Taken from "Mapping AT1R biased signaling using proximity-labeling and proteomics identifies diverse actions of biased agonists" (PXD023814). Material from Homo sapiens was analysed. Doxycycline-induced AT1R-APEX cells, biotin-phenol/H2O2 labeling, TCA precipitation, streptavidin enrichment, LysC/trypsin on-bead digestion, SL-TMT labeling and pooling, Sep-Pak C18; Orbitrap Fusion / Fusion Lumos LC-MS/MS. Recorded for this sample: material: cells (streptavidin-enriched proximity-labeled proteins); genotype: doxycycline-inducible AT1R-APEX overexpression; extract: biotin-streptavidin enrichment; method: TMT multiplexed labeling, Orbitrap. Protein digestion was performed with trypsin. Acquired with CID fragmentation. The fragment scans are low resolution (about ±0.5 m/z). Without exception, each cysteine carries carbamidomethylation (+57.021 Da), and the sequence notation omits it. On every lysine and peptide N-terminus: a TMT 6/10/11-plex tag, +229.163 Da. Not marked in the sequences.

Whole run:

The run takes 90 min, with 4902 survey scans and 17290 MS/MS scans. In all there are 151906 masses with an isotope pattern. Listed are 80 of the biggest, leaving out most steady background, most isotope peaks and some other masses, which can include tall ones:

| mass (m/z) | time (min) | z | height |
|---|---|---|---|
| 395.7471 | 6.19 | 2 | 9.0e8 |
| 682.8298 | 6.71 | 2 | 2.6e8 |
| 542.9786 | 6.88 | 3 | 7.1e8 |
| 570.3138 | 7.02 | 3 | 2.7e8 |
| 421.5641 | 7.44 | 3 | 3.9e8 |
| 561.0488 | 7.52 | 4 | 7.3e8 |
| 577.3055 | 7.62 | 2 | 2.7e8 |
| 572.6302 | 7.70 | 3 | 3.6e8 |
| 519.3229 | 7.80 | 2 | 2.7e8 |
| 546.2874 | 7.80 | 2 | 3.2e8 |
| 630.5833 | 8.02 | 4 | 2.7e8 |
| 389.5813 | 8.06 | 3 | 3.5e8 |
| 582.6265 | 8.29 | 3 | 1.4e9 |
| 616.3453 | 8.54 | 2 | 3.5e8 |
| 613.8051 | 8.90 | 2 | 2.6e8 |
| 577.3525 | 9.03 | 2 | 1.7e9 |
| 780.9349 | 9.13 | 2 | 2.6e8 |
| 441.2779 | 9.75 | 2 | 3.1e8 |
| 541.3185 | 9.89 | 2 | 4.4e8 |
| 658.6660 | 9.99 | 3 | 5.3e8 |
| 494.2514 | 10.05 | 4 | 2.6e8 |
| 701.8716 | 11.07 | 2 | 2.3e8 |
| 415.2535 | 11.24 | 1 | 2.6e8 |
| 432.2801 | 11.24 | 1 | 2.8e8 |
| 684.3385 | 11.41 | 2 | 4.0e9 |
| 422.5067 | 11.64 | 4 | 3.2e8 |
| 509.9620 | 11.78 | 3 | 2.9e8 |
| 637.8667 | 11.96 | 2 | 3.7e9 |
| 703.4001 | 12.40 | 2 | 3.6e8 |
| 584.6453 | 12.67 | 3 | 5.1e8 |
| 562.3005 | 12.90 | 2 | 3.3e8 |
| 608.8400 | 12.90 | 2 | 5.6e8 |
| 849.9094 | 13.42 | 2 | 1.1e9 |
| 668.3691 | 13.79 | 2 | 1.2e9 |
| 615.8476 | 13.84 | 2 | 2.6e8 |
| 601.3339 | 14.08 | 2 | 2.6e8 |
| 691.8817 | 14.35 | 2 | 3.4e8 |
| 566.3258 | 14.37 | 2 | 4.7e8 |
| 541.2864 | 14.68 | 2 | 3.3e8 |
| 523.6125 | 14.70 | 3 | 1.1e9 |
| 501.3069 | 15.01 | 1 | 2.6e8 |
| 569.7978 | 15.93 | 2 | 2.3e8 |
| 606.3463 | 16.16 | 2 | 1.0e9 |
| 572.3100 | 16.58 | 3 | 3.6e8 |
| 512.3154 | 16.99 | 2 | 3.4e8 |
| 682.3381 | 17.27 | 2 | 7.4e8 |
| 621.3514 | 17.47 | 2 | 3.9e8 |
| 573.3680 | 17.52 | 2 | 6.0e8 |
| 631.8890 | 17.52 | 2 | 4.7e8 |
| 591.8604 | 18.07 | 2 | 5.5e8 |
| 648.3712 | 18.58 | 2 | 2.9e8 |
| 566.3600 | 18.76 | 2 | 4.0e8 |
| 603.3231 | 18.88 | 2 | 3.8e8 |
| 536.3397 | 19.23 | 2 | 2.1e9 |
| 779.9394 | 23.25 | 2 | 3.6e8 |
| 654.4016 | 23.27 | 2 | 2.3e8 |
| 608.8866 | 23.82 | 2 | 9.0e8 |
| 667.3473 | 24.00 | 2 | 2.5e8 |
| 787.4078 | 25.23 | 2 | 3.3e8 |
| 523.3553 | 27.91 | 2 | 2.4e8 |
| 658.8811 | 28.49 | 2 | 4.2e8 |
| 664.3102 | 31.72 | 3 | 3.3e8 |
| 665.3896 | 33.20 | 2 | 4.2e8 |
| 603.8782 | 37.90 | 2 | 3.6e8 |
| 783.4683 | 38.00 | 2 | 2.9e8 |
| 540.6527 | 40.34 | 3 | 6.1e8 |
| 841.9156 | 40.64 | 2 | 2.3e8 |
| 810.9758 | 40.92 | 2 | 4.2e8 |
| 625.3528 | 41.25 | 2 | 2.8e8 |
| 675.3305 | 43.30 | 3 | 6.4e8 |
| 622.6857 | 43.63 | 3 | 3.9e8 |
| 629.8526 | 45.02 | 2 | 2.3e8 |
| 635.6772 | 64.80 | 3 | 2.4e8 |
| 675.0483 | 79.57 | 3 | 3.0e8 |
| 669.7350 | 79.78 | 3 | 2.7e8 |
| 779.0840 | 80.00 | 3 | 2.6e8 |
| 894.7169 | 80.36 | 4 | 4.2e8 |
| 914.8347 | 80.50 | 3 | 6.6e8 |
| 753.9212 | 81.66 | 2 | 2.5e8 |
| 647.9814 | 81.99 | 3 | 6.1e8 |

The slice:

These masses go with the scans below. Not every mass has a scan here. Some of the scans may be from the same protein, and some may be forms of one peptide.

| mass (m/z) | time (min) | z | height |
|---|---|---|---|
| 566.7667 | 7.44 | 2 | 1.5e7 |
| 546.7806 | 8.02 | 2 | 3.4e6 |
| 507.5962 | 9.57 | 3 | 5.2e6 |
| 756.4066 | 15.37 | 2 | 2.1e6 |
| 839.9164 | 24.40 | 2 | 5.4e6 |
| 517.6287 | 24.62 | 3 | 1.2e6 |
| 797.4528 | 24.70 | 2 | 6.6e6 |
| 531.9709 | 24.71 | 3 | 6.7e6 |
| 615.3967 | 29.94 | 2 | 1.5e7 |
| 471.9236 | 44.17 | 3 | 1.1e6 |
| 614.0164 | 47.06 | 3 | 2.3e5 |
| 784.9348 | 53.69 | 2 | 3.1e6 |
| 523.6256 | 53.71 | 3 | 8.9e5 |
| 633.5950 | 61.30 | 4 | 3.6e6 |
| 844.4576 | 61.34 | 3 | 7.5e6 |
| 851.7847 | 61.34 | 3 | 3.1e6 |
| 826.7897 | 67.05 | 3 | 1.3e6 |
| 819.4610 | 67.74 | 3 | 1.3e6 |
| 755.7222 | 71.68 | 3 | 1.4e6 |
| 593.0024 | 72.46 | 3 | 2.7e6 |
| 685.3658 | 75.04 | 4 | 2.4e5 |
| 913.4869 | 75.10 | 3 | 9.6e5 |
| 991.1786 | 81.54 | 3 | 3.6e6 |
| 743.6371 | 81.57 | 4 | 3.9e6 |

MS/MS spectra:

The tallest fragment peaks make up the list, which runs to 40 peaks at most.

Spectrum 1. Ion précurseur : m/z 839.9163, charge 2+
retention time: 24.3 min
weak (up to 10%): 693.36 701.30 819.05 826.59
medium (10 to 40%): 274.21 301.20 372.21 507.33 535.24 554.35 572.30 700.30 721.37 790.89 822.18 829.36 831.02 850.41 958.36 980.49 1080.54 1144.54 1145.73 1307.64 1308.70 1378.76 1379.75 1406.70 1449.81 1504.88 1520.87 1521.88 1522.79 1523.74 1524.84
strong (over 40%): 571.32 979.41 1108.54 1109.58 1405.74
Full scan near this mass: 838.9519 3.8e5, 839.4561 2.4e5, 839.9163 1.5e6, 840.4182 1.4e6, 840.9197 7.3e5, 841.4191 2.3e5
Peptide: AAYWEEEPAEVR
Estimated probability: 0.99
Source protein: SEC23-interacting protein (SEC23IP, Q9Y6Y8)
Matched peaks:
274.21 → y2 +VR
571.32 → y5 +PAE
700.30 → y6 +E
829.36 → y7 +E
958.36 → y8 +E
1144.54 → y9 +W
1307.64 → y10 +Y
1378.76 → y11 +A
301.20 → b1 +A
372.21 → b2 +A
535.24 → b3 +Y
721.37 → b4 +W
850.41 → b5 +E
979.41 → b6 +E
1108.54 → b7 +E
1405.74 → b10 +PAE
554.35 → y5-NH3
507.33 → a3
693.36 → a4
1080.54 → a7
831.02 → precursor-H2O++
572.30 → y5 M+1
701.30 → y6 M+1
980.49 → b6 M+1
1109.58 → b7 M+1
1145.73 → y9 M+1
1308.70 → y10 M+1
1379.75 → y11 M+1
1406.70 → b10 M+1

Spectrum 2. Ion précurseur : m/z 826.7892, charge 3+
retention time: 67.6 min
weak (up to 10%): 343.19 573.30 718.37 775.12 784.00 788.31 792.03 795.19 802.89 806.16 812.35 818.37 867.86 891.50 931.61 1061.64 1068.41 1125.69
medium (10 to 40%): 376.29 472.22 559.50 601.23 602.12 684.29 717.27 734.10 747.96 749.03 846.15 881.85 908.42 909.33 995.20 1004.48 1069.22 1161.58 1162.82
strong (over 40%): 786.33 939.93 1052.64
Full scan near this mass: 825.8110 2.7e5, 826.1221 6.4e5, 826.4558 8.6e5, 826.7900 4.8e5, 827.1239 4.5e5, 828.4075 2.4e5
Peptide: IEEPPIPPLEQPVAPEDK and a sodium ion in place of a proton (+21.982 Da), position not fixed by the fragments
Estimated probability: 0.40
Alternative assignments: anything else (0.60)
Source protein: (E3-independent) E2 ubiquitin-conjugating enzyme (UBE2O, Q9C0C9), if the peptide is right
Matched peaks:
376.29 → y1 +K
717.27 → y4 +PED
788.31 → y5 +A
786.33 → y12++
939.93 → y15++ +PPI
1004.48 → y16++ +E
1068.41 → y17++ +E
343.19 → b1 +I
472.22 → b2 +E
601.23 → b3 +E
908.42 → b6 +PPI
684.29 → b10++
747.96 → b11++ +Q
846.15 → b13++ +PV
573.30 → a3
881.85 → b14++ or y14-H2O++
602.12 → b3 M+1
718.37 → y4 M+1

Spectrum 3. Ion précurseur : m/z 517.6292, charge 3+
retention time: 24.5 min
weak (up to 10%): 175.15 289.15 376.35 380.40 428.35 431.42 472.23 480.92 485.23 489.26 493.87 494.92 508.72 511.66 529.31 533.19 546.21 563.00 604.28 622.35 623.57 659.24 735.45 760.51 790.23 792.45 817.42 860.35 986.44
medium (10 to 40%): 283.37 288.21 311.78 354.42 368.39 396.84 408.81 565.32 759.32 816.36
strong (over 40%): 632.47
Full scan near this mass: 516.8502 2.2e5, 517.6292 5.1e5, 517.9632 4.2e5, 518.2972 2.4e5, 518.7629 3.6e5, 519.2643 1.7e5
Peptide: VVHGIGPVCDLR
Estimated probability: 0.99
Source protein: SEC23-interacting protein (SEC23IP, Q9Y6Y8)
Matched peaks:
175.15 → y1 +R
288.21 → y2 +L
759.32 → y6
380.40 → y6++
816.36 → y7 +G
408.81 → y7++
986.44 → y9 +GI
493.87 → y9++
428.35 → b2 +VV
565.32 → b3 +H
283.37 → b3++
622.35 → b4 +G
311.78 → b4++
735.45 → b5 +I
368.39 → b5++
792.45 → b6 +G
396.84 → b6++
494.92 → b8++ +PV
632.47 → b10++ +CD
546.21 → y4-NH3
604.28 → b4-H2O
760.51 → y6 M+1
817.42 → y7 M+1

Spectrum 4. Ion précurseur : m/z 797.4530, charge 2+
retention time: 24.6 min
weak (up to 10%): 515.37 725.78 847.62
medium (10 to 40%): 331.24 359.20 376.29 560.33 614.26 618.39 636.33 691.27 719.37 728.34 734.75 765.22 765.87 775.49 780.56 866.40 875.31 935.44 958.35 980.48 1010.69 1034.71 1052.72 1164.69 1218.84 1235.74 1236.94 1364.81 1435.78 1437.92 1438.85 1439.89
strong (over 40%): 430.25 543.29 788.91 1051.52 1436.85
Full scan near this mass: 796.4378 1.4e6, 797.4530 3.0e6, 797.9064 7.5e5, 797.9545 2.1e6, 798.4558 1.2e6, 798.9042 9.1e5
Peptide: EAIANFTNQK
Estimated probability: 0.99
Source protein: BMP-2-inducible protein kinase (BMP2K, Q9NSY1)
Matched peaks:
376.29 → y1 +K
618.39 → y3 +NQ
719.37 → y4 +T
866.40 → y5 +F
980.48 → y6 +N
1051.52 → y7 +A
1164.69 → y8 +I
1235.74 → y9 +A
359.20 → b1 +E
430.25 → b2 +A
543.29 → b3 +I
614.26 → b4 +A
728.34 → b5 +N
875.31 → b6 +F
331.24 → a1
515.37 → a3
1052.72 → y7 M+1
1236.94 → y9 M+1

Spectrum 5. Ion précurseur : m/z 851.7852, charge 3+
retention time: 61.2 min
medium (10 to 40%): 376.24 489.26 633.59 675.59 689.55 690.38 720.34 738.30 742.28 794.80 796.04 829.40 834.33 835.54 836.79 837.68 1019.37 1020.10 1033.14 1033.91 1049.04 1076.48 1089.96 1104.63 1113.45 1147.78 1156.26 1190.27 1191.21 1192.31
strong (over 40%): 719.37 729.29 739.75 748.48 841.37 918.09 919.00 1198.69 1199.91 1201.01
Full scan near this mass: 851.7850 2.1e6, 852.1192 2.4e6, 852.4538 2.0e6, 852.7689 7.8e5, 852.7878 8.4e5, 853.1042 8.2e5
Peptide: no peptide assigned

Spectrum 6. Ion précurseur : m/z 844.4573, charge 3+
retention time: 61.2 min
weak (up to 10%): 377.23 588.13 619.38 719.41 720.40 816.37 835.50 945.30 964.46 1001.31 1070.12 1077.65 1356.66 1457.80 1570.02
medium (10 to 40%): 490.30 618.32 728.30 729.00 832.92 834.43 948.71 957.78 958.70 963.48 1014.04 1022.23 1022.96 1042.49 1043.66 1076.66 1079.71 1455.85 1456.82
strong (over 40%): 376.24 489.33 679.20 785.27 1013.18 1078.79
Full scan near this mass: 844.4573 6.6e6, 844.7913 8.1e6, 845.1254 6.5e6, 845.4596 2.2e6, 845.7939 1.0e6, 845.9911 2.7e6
Peptide: VENQENVSNLVIEDTELK
Estimated probability: 0.99
Source protein: Adenylyl cyclase-associated protein 1 (CAP1, Q01518)
Matched peaks:
376.24 → y1 +K
489.33 → y2 +L
618.32 → y3 +E
719.41 → y4 +T
834.43 → y5 +D
963.48 → y6 +E
1076.66 → y7 +I
1042.49 → b7
1356.66 → b10 +SNL
679.20 → b10++
1455.85 → b11 +V
728.30 → b11++
785.27 → b12++ +I
957.78 → b15++ +EDT
1022.23 → b16++ +E
1078.79 → b17++ +L
816.37 → y5-H2O
948.71 → b15-H2O++
1013.18 → b16-H2O++
377.23 → y1 M+1
490.30 → y2 M+1
619.38 → y3 M+1
835.50 → y5 M+1
964.46 → y6 M+1
1043.66 → b7 M+1
1077.65 → y7 M+1
1456.82 → b11 M+1

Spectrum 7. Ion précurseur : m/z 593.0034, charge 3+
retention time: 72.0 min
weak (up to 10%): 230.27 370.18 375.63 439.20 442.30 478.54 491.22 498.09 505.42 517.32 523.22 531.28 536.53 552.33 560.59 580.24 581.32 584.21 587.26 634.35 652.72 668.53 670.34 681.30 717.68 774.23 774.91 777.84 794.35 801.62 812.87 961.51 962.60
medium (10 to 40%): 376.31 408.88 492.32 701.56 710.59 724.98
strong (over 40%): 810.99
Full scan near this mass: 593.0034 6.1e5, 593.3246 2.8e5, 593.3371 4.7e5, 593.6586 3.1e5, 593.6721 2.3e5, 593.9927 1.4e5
Peptide: VLYQVEGFVDK with a sodium ion in place of a proton (+21.982 Da); the site is not settled
Estimated probability: 0.40
Alternative assignments: anything else (0.60)
Source protein: Unconventional myosin-Ib (MYO1B, O43795), if the peptide is right
Matched peaks:
376.31 → y1 +K
491.22 → y2 +D
794.35 → y5 +GFV
668.53 → y9++
724.98 → y10++ +L
442.30 → b2 +VL
492.32 → b6++
701.56 → b10++

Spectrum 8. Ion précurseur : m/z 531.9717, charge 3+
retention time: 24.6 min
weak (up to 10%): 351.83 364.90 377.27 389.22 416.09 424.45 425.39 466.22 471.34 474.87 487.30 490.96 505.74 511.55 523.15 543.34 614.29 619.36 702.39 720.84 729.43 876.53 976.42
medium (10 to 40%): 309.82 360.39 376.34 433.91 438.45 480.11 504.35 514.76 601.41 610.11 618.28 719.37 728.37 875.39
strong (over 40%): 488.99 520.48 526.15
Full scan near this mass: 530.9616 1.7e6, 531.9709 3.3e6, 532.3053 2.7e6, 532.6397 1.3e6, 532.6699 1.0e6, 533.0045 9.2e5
The same neutral mass as scan 4, at another charge and at about the same time. Recurring here: scan 4's b3, b4, b5, b6, y1, y3 and y4.
Peptide: EAIANFTNQK
Estimated probability: 0.99
Source protein: BMP-2-inducible protein kinase (BMP2K, Q9NSY1)
Matched peaks:
376.34 → y1 +K
504.35 → y2 +Q
618.28 → y3 +N
309.82 → y3++
719.37 → y4 +T
360.39 → y4++
433.91 → y5++ +F
490.96 → y6++ +N
543.34 → b3 +EAI
614.29 → b4 +A
728.37 → b5 +N
364.90 → b5++
875.39 → b6 +F
438.45 → b6++
976.42 → b7 +T
488.99 → b7++
610.11 → b9++ +NQ
487.30 → y2-NH3
702.39 → y4-NH3
377.27 → y1 M+1
619.36 → y3 M+1
729.43 → b5 M+1
876.53 → b6 M+1

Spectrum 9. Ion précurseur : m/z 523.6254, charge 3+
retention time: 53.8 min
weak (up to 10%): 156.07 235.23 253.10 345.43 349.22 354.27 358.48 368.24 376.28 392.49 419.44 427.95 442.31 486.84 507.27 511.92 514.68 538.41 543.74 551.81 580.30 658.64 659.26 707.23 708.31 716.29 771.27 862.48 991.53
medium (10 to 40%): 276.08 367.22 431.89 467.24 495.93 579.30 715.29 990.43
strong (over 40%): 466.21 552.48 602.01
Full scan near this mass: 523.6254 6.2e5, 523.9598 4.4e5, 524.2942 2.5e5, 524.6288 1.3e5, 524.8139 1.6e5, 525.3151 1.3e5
Peptide: VLSGEFQIVNPH
Estimated probability: 0.99
Source protein: Ribonucleoside-diphosphate reductase large subunit (RRM1, P23921)
Matched peaks:
156.07 → y1 +H
253.10 → y2 +P
367.22 → y3 +N
466.21 → y4 +V
579.30 → y5 +I
354.27 → y6++ +Q
427.95 → y7++ +F
442.31 → b2 +VL
715.29 → b5 +SGE
862.48 → b6 +F
431.89 → b6++
990.43 → b7 +Q
495.93 → b7++
552.48 → b8++ +I
602.01 → b9++ +V
349.22 → y3-H2O
486.84 → b7-H2O++
368.24 → y3 M+1
467.24 → y4 M+1
580.30 → y5 M+1
716.29 → b5 M+1
991.53 → b7 M+1

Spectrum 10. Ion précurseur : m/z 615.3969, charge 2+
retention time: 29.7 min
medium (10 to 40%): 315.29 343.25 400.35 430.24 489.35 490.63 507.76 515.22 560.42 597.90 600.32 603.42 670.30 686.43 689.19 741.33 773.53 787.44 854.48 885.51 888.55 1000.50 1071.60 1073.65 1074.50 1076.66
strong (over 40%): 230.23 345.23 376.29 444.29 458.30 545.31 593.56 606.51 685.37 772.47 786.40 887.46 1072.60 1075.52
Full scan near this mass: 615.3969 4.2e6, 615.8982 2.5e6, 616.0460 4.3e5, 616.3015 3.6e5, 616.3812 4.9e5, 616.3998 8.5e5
Peptide: LTPEALK
Estimated probability: 0.80
Alternative assignments: TIPEAIK (0.10)
More than one sequence is compatible with the scan.
Source protein: Arpin (ARPIN, Q7Z6K5), if the peptide is right
Matched peaks for the leading candidate:
376.29 → y1 +K
489.35 → y2 +L
560.42 → y3 +A
345.23 → y4++ +E
786.40 → y5 +P
887.46 → y6 +T
343.25 → b1 +L
444.29 → b2 +T
670.30 → b4 +PE
741.33 → b5 +A
854.48 → b6 +L
315.29 → a1
606.51 → precursor-H2O++
787.44 → y5 M+1
888.55 → y6 M+1

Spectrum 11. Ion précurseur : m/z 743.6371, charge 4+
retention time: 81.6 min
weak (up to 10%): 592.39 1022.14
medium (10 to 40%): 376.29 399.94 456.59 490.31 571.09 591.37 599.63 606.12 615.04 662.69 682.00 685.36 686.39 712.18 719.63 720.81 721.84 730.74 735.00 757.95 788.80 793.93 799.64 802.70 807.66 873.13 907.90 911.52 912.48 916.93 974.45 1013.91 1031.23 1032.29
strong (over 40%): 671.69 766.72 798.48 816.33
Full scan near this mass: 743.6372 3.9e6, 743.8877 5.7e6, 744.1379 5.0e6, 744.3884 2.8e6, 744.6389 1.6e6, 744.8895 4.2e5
Peptide: VENILLNDGGNYVLCDFGSATNK
Estimated probability: 0.99
Source protein: BMP-2-inducible protein kinase (BMP2K, Q9NSY1)
Matched peaks:
376.29 → y1 +K
490.31 → y2 +N
591.37 → y3 +T
720.81 → y11++
802.70 → y12++ +Y
916.93 → y15++ +GGN
974.45 → y16++ +D
1031.23 → y17++ +N
685.36 → b4
798.48 → b5 +L
911.52 → b6 +L
766.72 → b12++
816.33 → b13++ +V
1022.14 → y17-H2O++
592.39 → y3 M+1
686.39 → b4 M+1
799.64 → b5 M+1
912.48 → b6 M+1

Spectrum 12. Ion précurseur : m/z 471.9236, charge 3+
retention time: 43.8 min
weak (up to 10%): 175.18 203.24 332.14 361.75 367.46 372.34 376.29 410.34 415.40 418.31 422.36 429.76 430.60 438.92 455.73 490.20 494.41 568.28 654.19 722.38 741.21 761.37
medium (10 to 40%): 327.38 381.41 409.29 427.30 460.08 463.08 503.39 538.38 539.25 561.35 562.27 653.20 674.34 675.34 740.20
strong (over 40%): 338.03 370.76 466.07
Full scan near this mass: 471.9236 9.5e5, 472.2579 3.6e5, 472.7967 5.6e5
Peptide: IFALSDEAYR
Estimated probability: 0.99
Source protein: Unconventional myosin-Ib (MYO1B, O43795)
Matched peaks:
175.18 → y1 +R
338.03 → y2 +Y
409.29 → y3 +A
653.20 → y5 +DE
327.38 → y5++
740.20 → y6 +S
370.76 → y6++
427.30 → y7++ +L
463.08 → y8++ +A
490.20 → b2 +IF
561.35 → b3 +A
674.34 → b4 +L
761.37 → b5 +S
381.41 → b5++
438.92 → b6++ +D
503.39 → b7++ +E
361.75 → y6-H2O++
372.34 → b5-H2O++
429.76 → b6-H2O++
466.07 → precursor-H2O+++
410.34 → y3 M+1
562.27 → b3 M+1
654.19 → y5 M+1
675.34 → b4 M+1
741.21 → y6 M+1

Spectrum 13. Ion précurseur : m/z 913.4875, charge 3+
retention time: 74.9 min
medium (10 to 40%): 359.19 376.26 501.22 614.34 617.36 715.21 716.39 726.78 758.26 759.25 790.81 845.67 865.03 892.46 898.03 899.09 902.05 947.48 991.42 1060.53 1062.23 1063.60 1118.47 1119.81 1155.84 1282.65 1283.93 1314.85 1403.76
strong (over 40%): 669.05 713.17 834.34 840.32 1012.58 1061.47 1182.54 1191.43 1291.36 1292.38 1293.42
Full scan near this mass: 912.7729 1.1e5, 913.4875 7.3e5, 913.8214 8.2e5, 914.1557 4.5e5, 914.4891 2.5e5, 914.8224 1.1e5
Peptide: EAALTSEEVGADLEQVEVLQK plus a sodium ion in place of a proton (+21.982 Da), site not determined
Estimated probability: 0.90
Source protein: Spectrin alpha chain, non-erythrocytic 1 (SPTAN1, Q13813)
Matched peaks:
376.26 → y1 +K
617.36 → y3 +LQ
716.39 → y4 +V
845.67 → y5 +E
669.05 → y9++
726.78 → y10++ +D
790.81 → y12++ +GA
840.32 → y13++ +V
1012.58 → y16++ +SEE
1119.81 → y18++ +LT
359.19 → b1 +E
501.22 → b3 +AA
614.34 → b4 +L
715.21 → b5 +T
1060.53 → b8 +SEE
758.26 → b13++
834.34 → b14++ +E(+21.98)
898.03 → b15++ +Q
947.48 → b16++ +V
1061.47 → b18++ +EV
1118.47 → b19++ +L
1182.54 → b20++ +Q

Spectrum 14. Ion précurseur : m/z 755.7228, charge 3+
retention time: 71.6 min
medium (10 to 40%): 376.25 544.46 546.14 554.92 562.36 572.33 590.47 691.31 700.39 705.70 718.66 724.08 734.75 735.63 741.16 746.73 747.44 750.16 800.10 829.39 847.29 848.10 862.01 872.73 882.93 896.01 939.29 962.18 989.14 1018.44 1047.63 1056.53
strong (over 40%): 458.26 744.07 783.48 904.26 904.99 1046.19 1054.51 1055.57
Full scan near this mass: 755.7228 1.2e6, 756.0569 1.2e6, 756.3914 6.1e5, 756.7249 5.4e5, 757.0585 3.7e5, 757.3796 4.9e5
Peptide: IDLENTLEQEQEALVNR and a sodium ion in place of a proton (+21.982 Da), position not fixed by the fragments
Estimated probability: 0.40
Alternative assignments: anything else (0.60)
Source protein: Coiled-coil domain-containing protein 6 (CCDC6, Q16204), if the peptide is right
Matched peaks:
572.33 → y5
829.39 → y7 +QE
783.48 → y13++
904.26 → y15++ +LE
962.18 → y16++ +D
458.26 → b2 +ID
700.39 → b4 +LE
590.47 → b8++
847.29 → b12++
882.93 → b13++ +A
989.14 → b15++ +LV
1046.19 → b16++ +N

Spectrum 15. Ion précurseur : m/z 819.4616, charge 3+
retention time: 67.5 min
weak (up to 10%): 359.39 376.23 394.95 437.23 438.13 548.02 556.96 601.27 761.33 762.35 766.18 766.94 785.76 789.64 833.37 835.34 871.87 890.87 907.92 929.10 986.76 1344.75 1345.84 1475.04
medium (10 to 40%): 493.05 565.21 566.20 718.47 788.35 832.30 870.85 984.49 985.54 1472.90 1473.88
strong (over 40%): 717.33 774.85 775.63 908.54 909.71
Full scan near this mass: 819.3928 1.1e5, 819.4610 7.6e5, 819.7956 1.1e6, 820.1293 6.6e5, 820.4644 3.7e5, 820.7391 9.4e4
Peptide: IEEPPIPPLEQPVAPEDK
Estimated probability: 0.90
Source protein: (E3-independent) E2 ubiquitin-conjugating enzyme (UBE2O, Q9C0C9)
Matched peaks:
376.23 → y1 +K
717.33 → y4 +PED
788.35 → y5 +A
394.95 → y5++
984.49 → y7 +PV
493.05 → y7++
556.96 → y8++ +Q
774.85 → y12++
601.27 → b3 +IEE
908.54 → b6 +PPI
1344.75 → b10
1472.90 → b11 +Q
870.85 → b14++ or y14-H2O++
718.47 → y4 M+1
985.54 → y7 M+1
1473.88 → b11 M+1

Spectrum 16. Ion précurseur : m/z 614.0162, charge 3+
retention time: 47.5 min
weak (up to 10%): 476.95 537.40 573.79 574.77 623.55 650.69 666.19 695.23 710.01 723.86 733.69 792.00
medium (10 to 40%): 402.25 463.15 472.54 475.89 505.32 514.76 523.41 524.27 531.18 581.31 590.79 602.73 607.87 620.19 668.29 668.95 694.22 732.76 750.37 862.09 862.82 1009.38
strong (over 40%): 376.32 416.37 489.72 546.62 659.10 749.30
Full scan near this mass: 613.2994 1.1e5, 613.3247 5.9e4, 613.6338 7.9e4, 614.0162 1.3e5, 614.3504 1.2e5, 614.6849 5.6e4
Peptide: HTLLHFLEDEK
Estimated probability: 0.99
Source protein: Translocation protein SEC63 homolog (SEC63, Q9UGP8)
Matched peaks:
376.32 → y1 +K
620.19 → y3 +DE
749.30 → y4 +E
1009.38 → y6 +FL
573.79 → y7++ +H
581.31 → b3 +HTL
694.22 → b4 +L
416.37 → b5++ +H
489.72 → b6++ +F
546.62 → b7++ +L
668.29 → b9++ +ED
732.76 → b10++ +E
537.40 → b7-H2O++
723.86 → b10-H2O++
505.32 → y2 or y6++
695.23 → b4 M+1
750.37 → y4 M+1

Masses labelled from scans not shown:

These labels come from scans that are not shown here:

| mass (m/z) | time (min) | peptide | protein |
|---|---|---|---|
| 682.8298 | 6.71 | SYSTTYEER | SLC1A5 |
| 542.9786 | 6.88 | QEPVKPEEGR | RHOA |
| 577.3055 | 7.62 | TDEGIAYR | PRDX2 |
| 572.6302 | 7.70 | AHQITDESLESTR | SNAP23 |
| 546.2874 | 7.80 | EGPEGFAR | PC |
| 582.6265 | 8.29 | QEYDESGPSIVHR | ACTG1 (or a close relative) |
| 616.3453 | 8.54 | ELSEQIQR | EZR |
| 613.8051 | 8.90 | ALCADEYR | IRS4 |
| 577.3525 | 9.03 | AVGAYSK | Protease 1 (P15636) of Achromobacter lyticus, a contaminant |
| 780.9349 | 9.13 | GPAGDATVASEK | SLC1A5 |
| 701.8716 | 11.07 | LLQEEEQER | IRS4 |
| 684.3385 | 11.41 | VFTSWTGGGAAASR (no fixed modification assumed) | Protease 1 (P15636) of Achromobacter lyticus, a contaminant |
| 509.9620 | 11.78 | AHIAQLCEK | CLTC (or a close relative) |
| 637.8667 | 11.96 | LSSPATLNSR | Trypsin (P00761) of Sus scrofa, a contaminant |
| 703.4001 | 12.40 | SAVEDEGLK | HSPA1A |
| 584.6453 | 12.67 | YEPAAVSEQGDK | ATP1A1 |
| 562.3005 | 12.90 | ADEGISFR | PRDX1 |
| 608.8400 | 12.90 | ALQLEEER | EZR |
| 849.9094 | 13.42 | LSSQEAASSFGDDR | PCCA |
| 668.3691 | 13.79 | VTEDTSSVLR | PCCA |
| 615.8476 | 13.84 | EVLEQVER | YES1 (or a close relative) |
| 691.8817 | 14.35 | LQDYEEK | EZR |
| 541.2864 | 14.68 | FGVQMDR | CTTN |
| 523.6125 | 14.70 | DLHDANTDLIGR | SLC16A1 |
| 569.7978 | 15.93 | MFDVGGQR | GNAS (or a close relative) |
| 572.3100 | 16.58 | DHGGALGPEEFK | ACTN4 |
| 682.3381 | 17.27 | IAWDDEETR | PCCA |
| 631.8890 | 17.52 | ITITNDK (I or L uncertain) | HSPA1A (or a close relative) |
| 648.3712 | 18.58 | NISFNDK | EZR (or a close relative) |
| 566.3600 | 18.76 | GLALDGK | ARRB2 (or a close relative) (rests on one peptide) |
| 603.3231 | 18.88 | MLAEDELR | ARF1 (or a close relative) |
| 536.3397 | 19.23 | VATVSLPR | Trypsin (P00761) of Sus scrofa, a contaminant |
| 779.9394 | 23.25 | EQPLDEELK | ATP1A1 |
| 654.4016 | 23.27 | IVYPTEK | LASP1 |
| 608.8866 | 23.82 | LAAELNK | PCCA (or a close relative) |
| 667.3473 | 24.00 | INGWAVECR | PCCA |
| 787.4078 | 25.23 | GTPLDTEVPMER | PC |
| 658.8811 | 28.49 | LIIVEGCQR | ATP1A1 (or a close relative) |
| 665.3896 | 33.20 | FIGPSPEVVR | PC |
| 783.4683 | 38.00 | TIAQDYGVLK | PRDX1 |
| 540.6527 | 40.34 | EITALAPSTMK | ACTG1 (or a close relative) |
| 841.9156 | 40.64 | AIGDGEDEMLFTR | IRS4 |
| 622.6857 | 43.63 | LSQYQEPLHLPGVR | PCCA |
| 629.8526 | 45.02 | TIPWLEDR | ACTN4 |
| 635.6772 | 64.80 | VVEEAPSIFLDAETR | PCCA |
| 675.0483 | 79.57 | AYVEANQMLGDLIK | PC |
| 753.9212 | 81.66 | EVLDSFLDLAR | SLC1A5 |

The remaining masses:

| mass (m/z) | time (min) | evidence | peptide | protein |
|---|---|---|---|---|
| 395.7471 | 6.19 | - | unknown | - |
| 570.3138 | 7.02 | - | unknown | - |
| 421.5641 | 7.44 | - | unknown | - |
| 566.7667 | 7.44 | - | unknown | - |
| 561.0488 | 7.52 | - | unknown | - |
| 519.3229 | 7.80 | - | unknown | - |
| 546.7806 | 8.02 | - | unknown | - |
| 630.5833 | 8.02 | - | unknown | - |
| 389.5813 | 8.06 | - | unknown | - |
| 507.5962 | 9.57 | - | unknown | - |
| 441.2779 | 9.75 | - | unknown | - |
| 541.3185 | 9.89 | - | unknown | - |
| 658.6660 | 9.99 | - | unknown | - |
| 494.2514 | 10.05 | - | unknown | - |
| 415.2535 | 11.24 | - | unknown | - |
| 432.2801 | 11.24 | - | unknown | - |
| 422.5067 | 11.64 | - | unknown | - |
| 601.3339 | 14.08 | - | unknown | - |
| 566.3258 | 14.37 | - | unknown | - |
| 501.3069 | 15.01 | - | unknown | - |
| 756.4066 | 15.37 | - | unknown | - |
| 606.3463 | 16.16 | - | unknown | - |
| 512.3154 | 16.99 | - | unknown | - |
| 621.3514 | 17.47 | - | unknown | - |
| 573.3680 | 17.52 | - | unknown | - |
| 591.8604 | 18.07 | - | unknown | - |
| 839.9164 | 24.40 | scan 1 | AAYWEEEPAEVR | SEC23IP |
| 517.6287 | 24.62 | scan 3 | VVHGIGPVCDLR | SEC23IP |
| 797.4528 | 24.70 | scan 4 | EAIANFTNQK | BMP2K |
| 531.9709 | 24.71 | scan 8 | EAIANFTNQK | BMP2K |
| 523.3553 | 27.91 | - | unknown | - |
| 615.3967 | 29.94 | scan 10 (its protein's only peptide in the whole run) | LTPEALK (uncertain) | ARPIN, if the peptide is right (rests on one peptide) |
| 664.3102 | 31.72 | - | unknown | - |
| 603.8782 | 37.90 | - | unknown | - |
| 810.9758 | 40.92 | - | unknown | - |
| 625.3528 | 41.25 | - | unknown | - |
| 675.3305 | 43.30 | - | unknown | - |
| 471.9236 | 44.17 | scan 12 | IFALSDEAYR | MYO1B |
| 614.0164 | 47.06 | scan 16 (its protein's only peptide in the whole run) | HTLLHFLEDEK | SEC63 (rests on one peptide) |
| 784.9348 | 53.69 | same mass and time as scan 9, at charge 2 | VLSGEFQIVNPH | RRM1 |
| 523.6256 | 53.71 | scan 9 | VLSGEFQIVNPH | RRM1 |
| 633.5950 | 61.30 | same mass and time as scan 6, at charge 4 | VENQENVSNLVIEDTELK | CAP1 |
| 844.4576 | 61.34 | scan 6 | VENQENVSNLVIEDTELK | CAP1 |
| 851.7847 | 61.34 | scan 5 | unknown | - |
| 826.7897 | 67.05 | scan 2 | IEEPPIPPLEQPVAPEDK, carrying a sodium ion in place of a proton (+21.982 Da) at an undetermined site (only a guess) | UBE2O, if the peptide is right |
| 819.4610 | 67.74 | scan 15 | IEEPPIPPLEQPVAPEDK | UBE2O |
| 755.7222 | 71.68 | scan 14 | IDLENTLEQEQEALVNR with a sodium ion in place of a proton (+21.982 Da); the site is not settled (only a guess) | CCDC6, if the peptide is right |
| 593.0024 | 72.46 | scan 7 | VLYQVEGFVDK with a sodium ion in place of a proton (+21.982 Da); the site is not settled (only a guess) | MYO1B, if the peptide is right |
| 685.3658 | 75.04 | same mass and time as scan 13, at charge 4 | EAALTSEEVGADLEQVEVLQK with a sodium ion in place of a proton (+21.982 Da) (unlocalised) | SPTAN1 |
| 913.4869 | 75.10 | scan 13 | EAALTSEEVGADLEQVEVLQK with a sodium ion in place of a proton (+21.982 Da) (unlocalised) | SPTAN1 |
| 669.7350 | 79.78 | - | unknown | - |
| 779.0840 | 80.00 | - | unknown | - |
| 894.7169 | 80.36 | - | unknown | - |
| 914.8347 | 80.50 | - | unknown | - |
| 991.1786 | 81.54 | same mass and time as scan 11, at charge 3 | VENILLNDGGNYVLCDFGSATNK | BMP2K |
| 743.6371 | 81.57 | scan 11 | VENILLNDGGNYVLCDFGSATNK | BMP2K |
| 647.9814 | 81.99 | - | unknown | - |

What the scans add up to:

- Scans 1 and 3: 2 peptides of SEC23-interacting protein (SEC23IP, Q9Y6Y8). These scans cover residues 330-341 and 449-460 of its 1000 residues.
- Scans 4, 8 and 11: 2 peptides of BMP-2-inducible protein kinase (BMP2K, Q9NSY1). These scans cover residues 183-205 and 604-613 of its 1161 residues.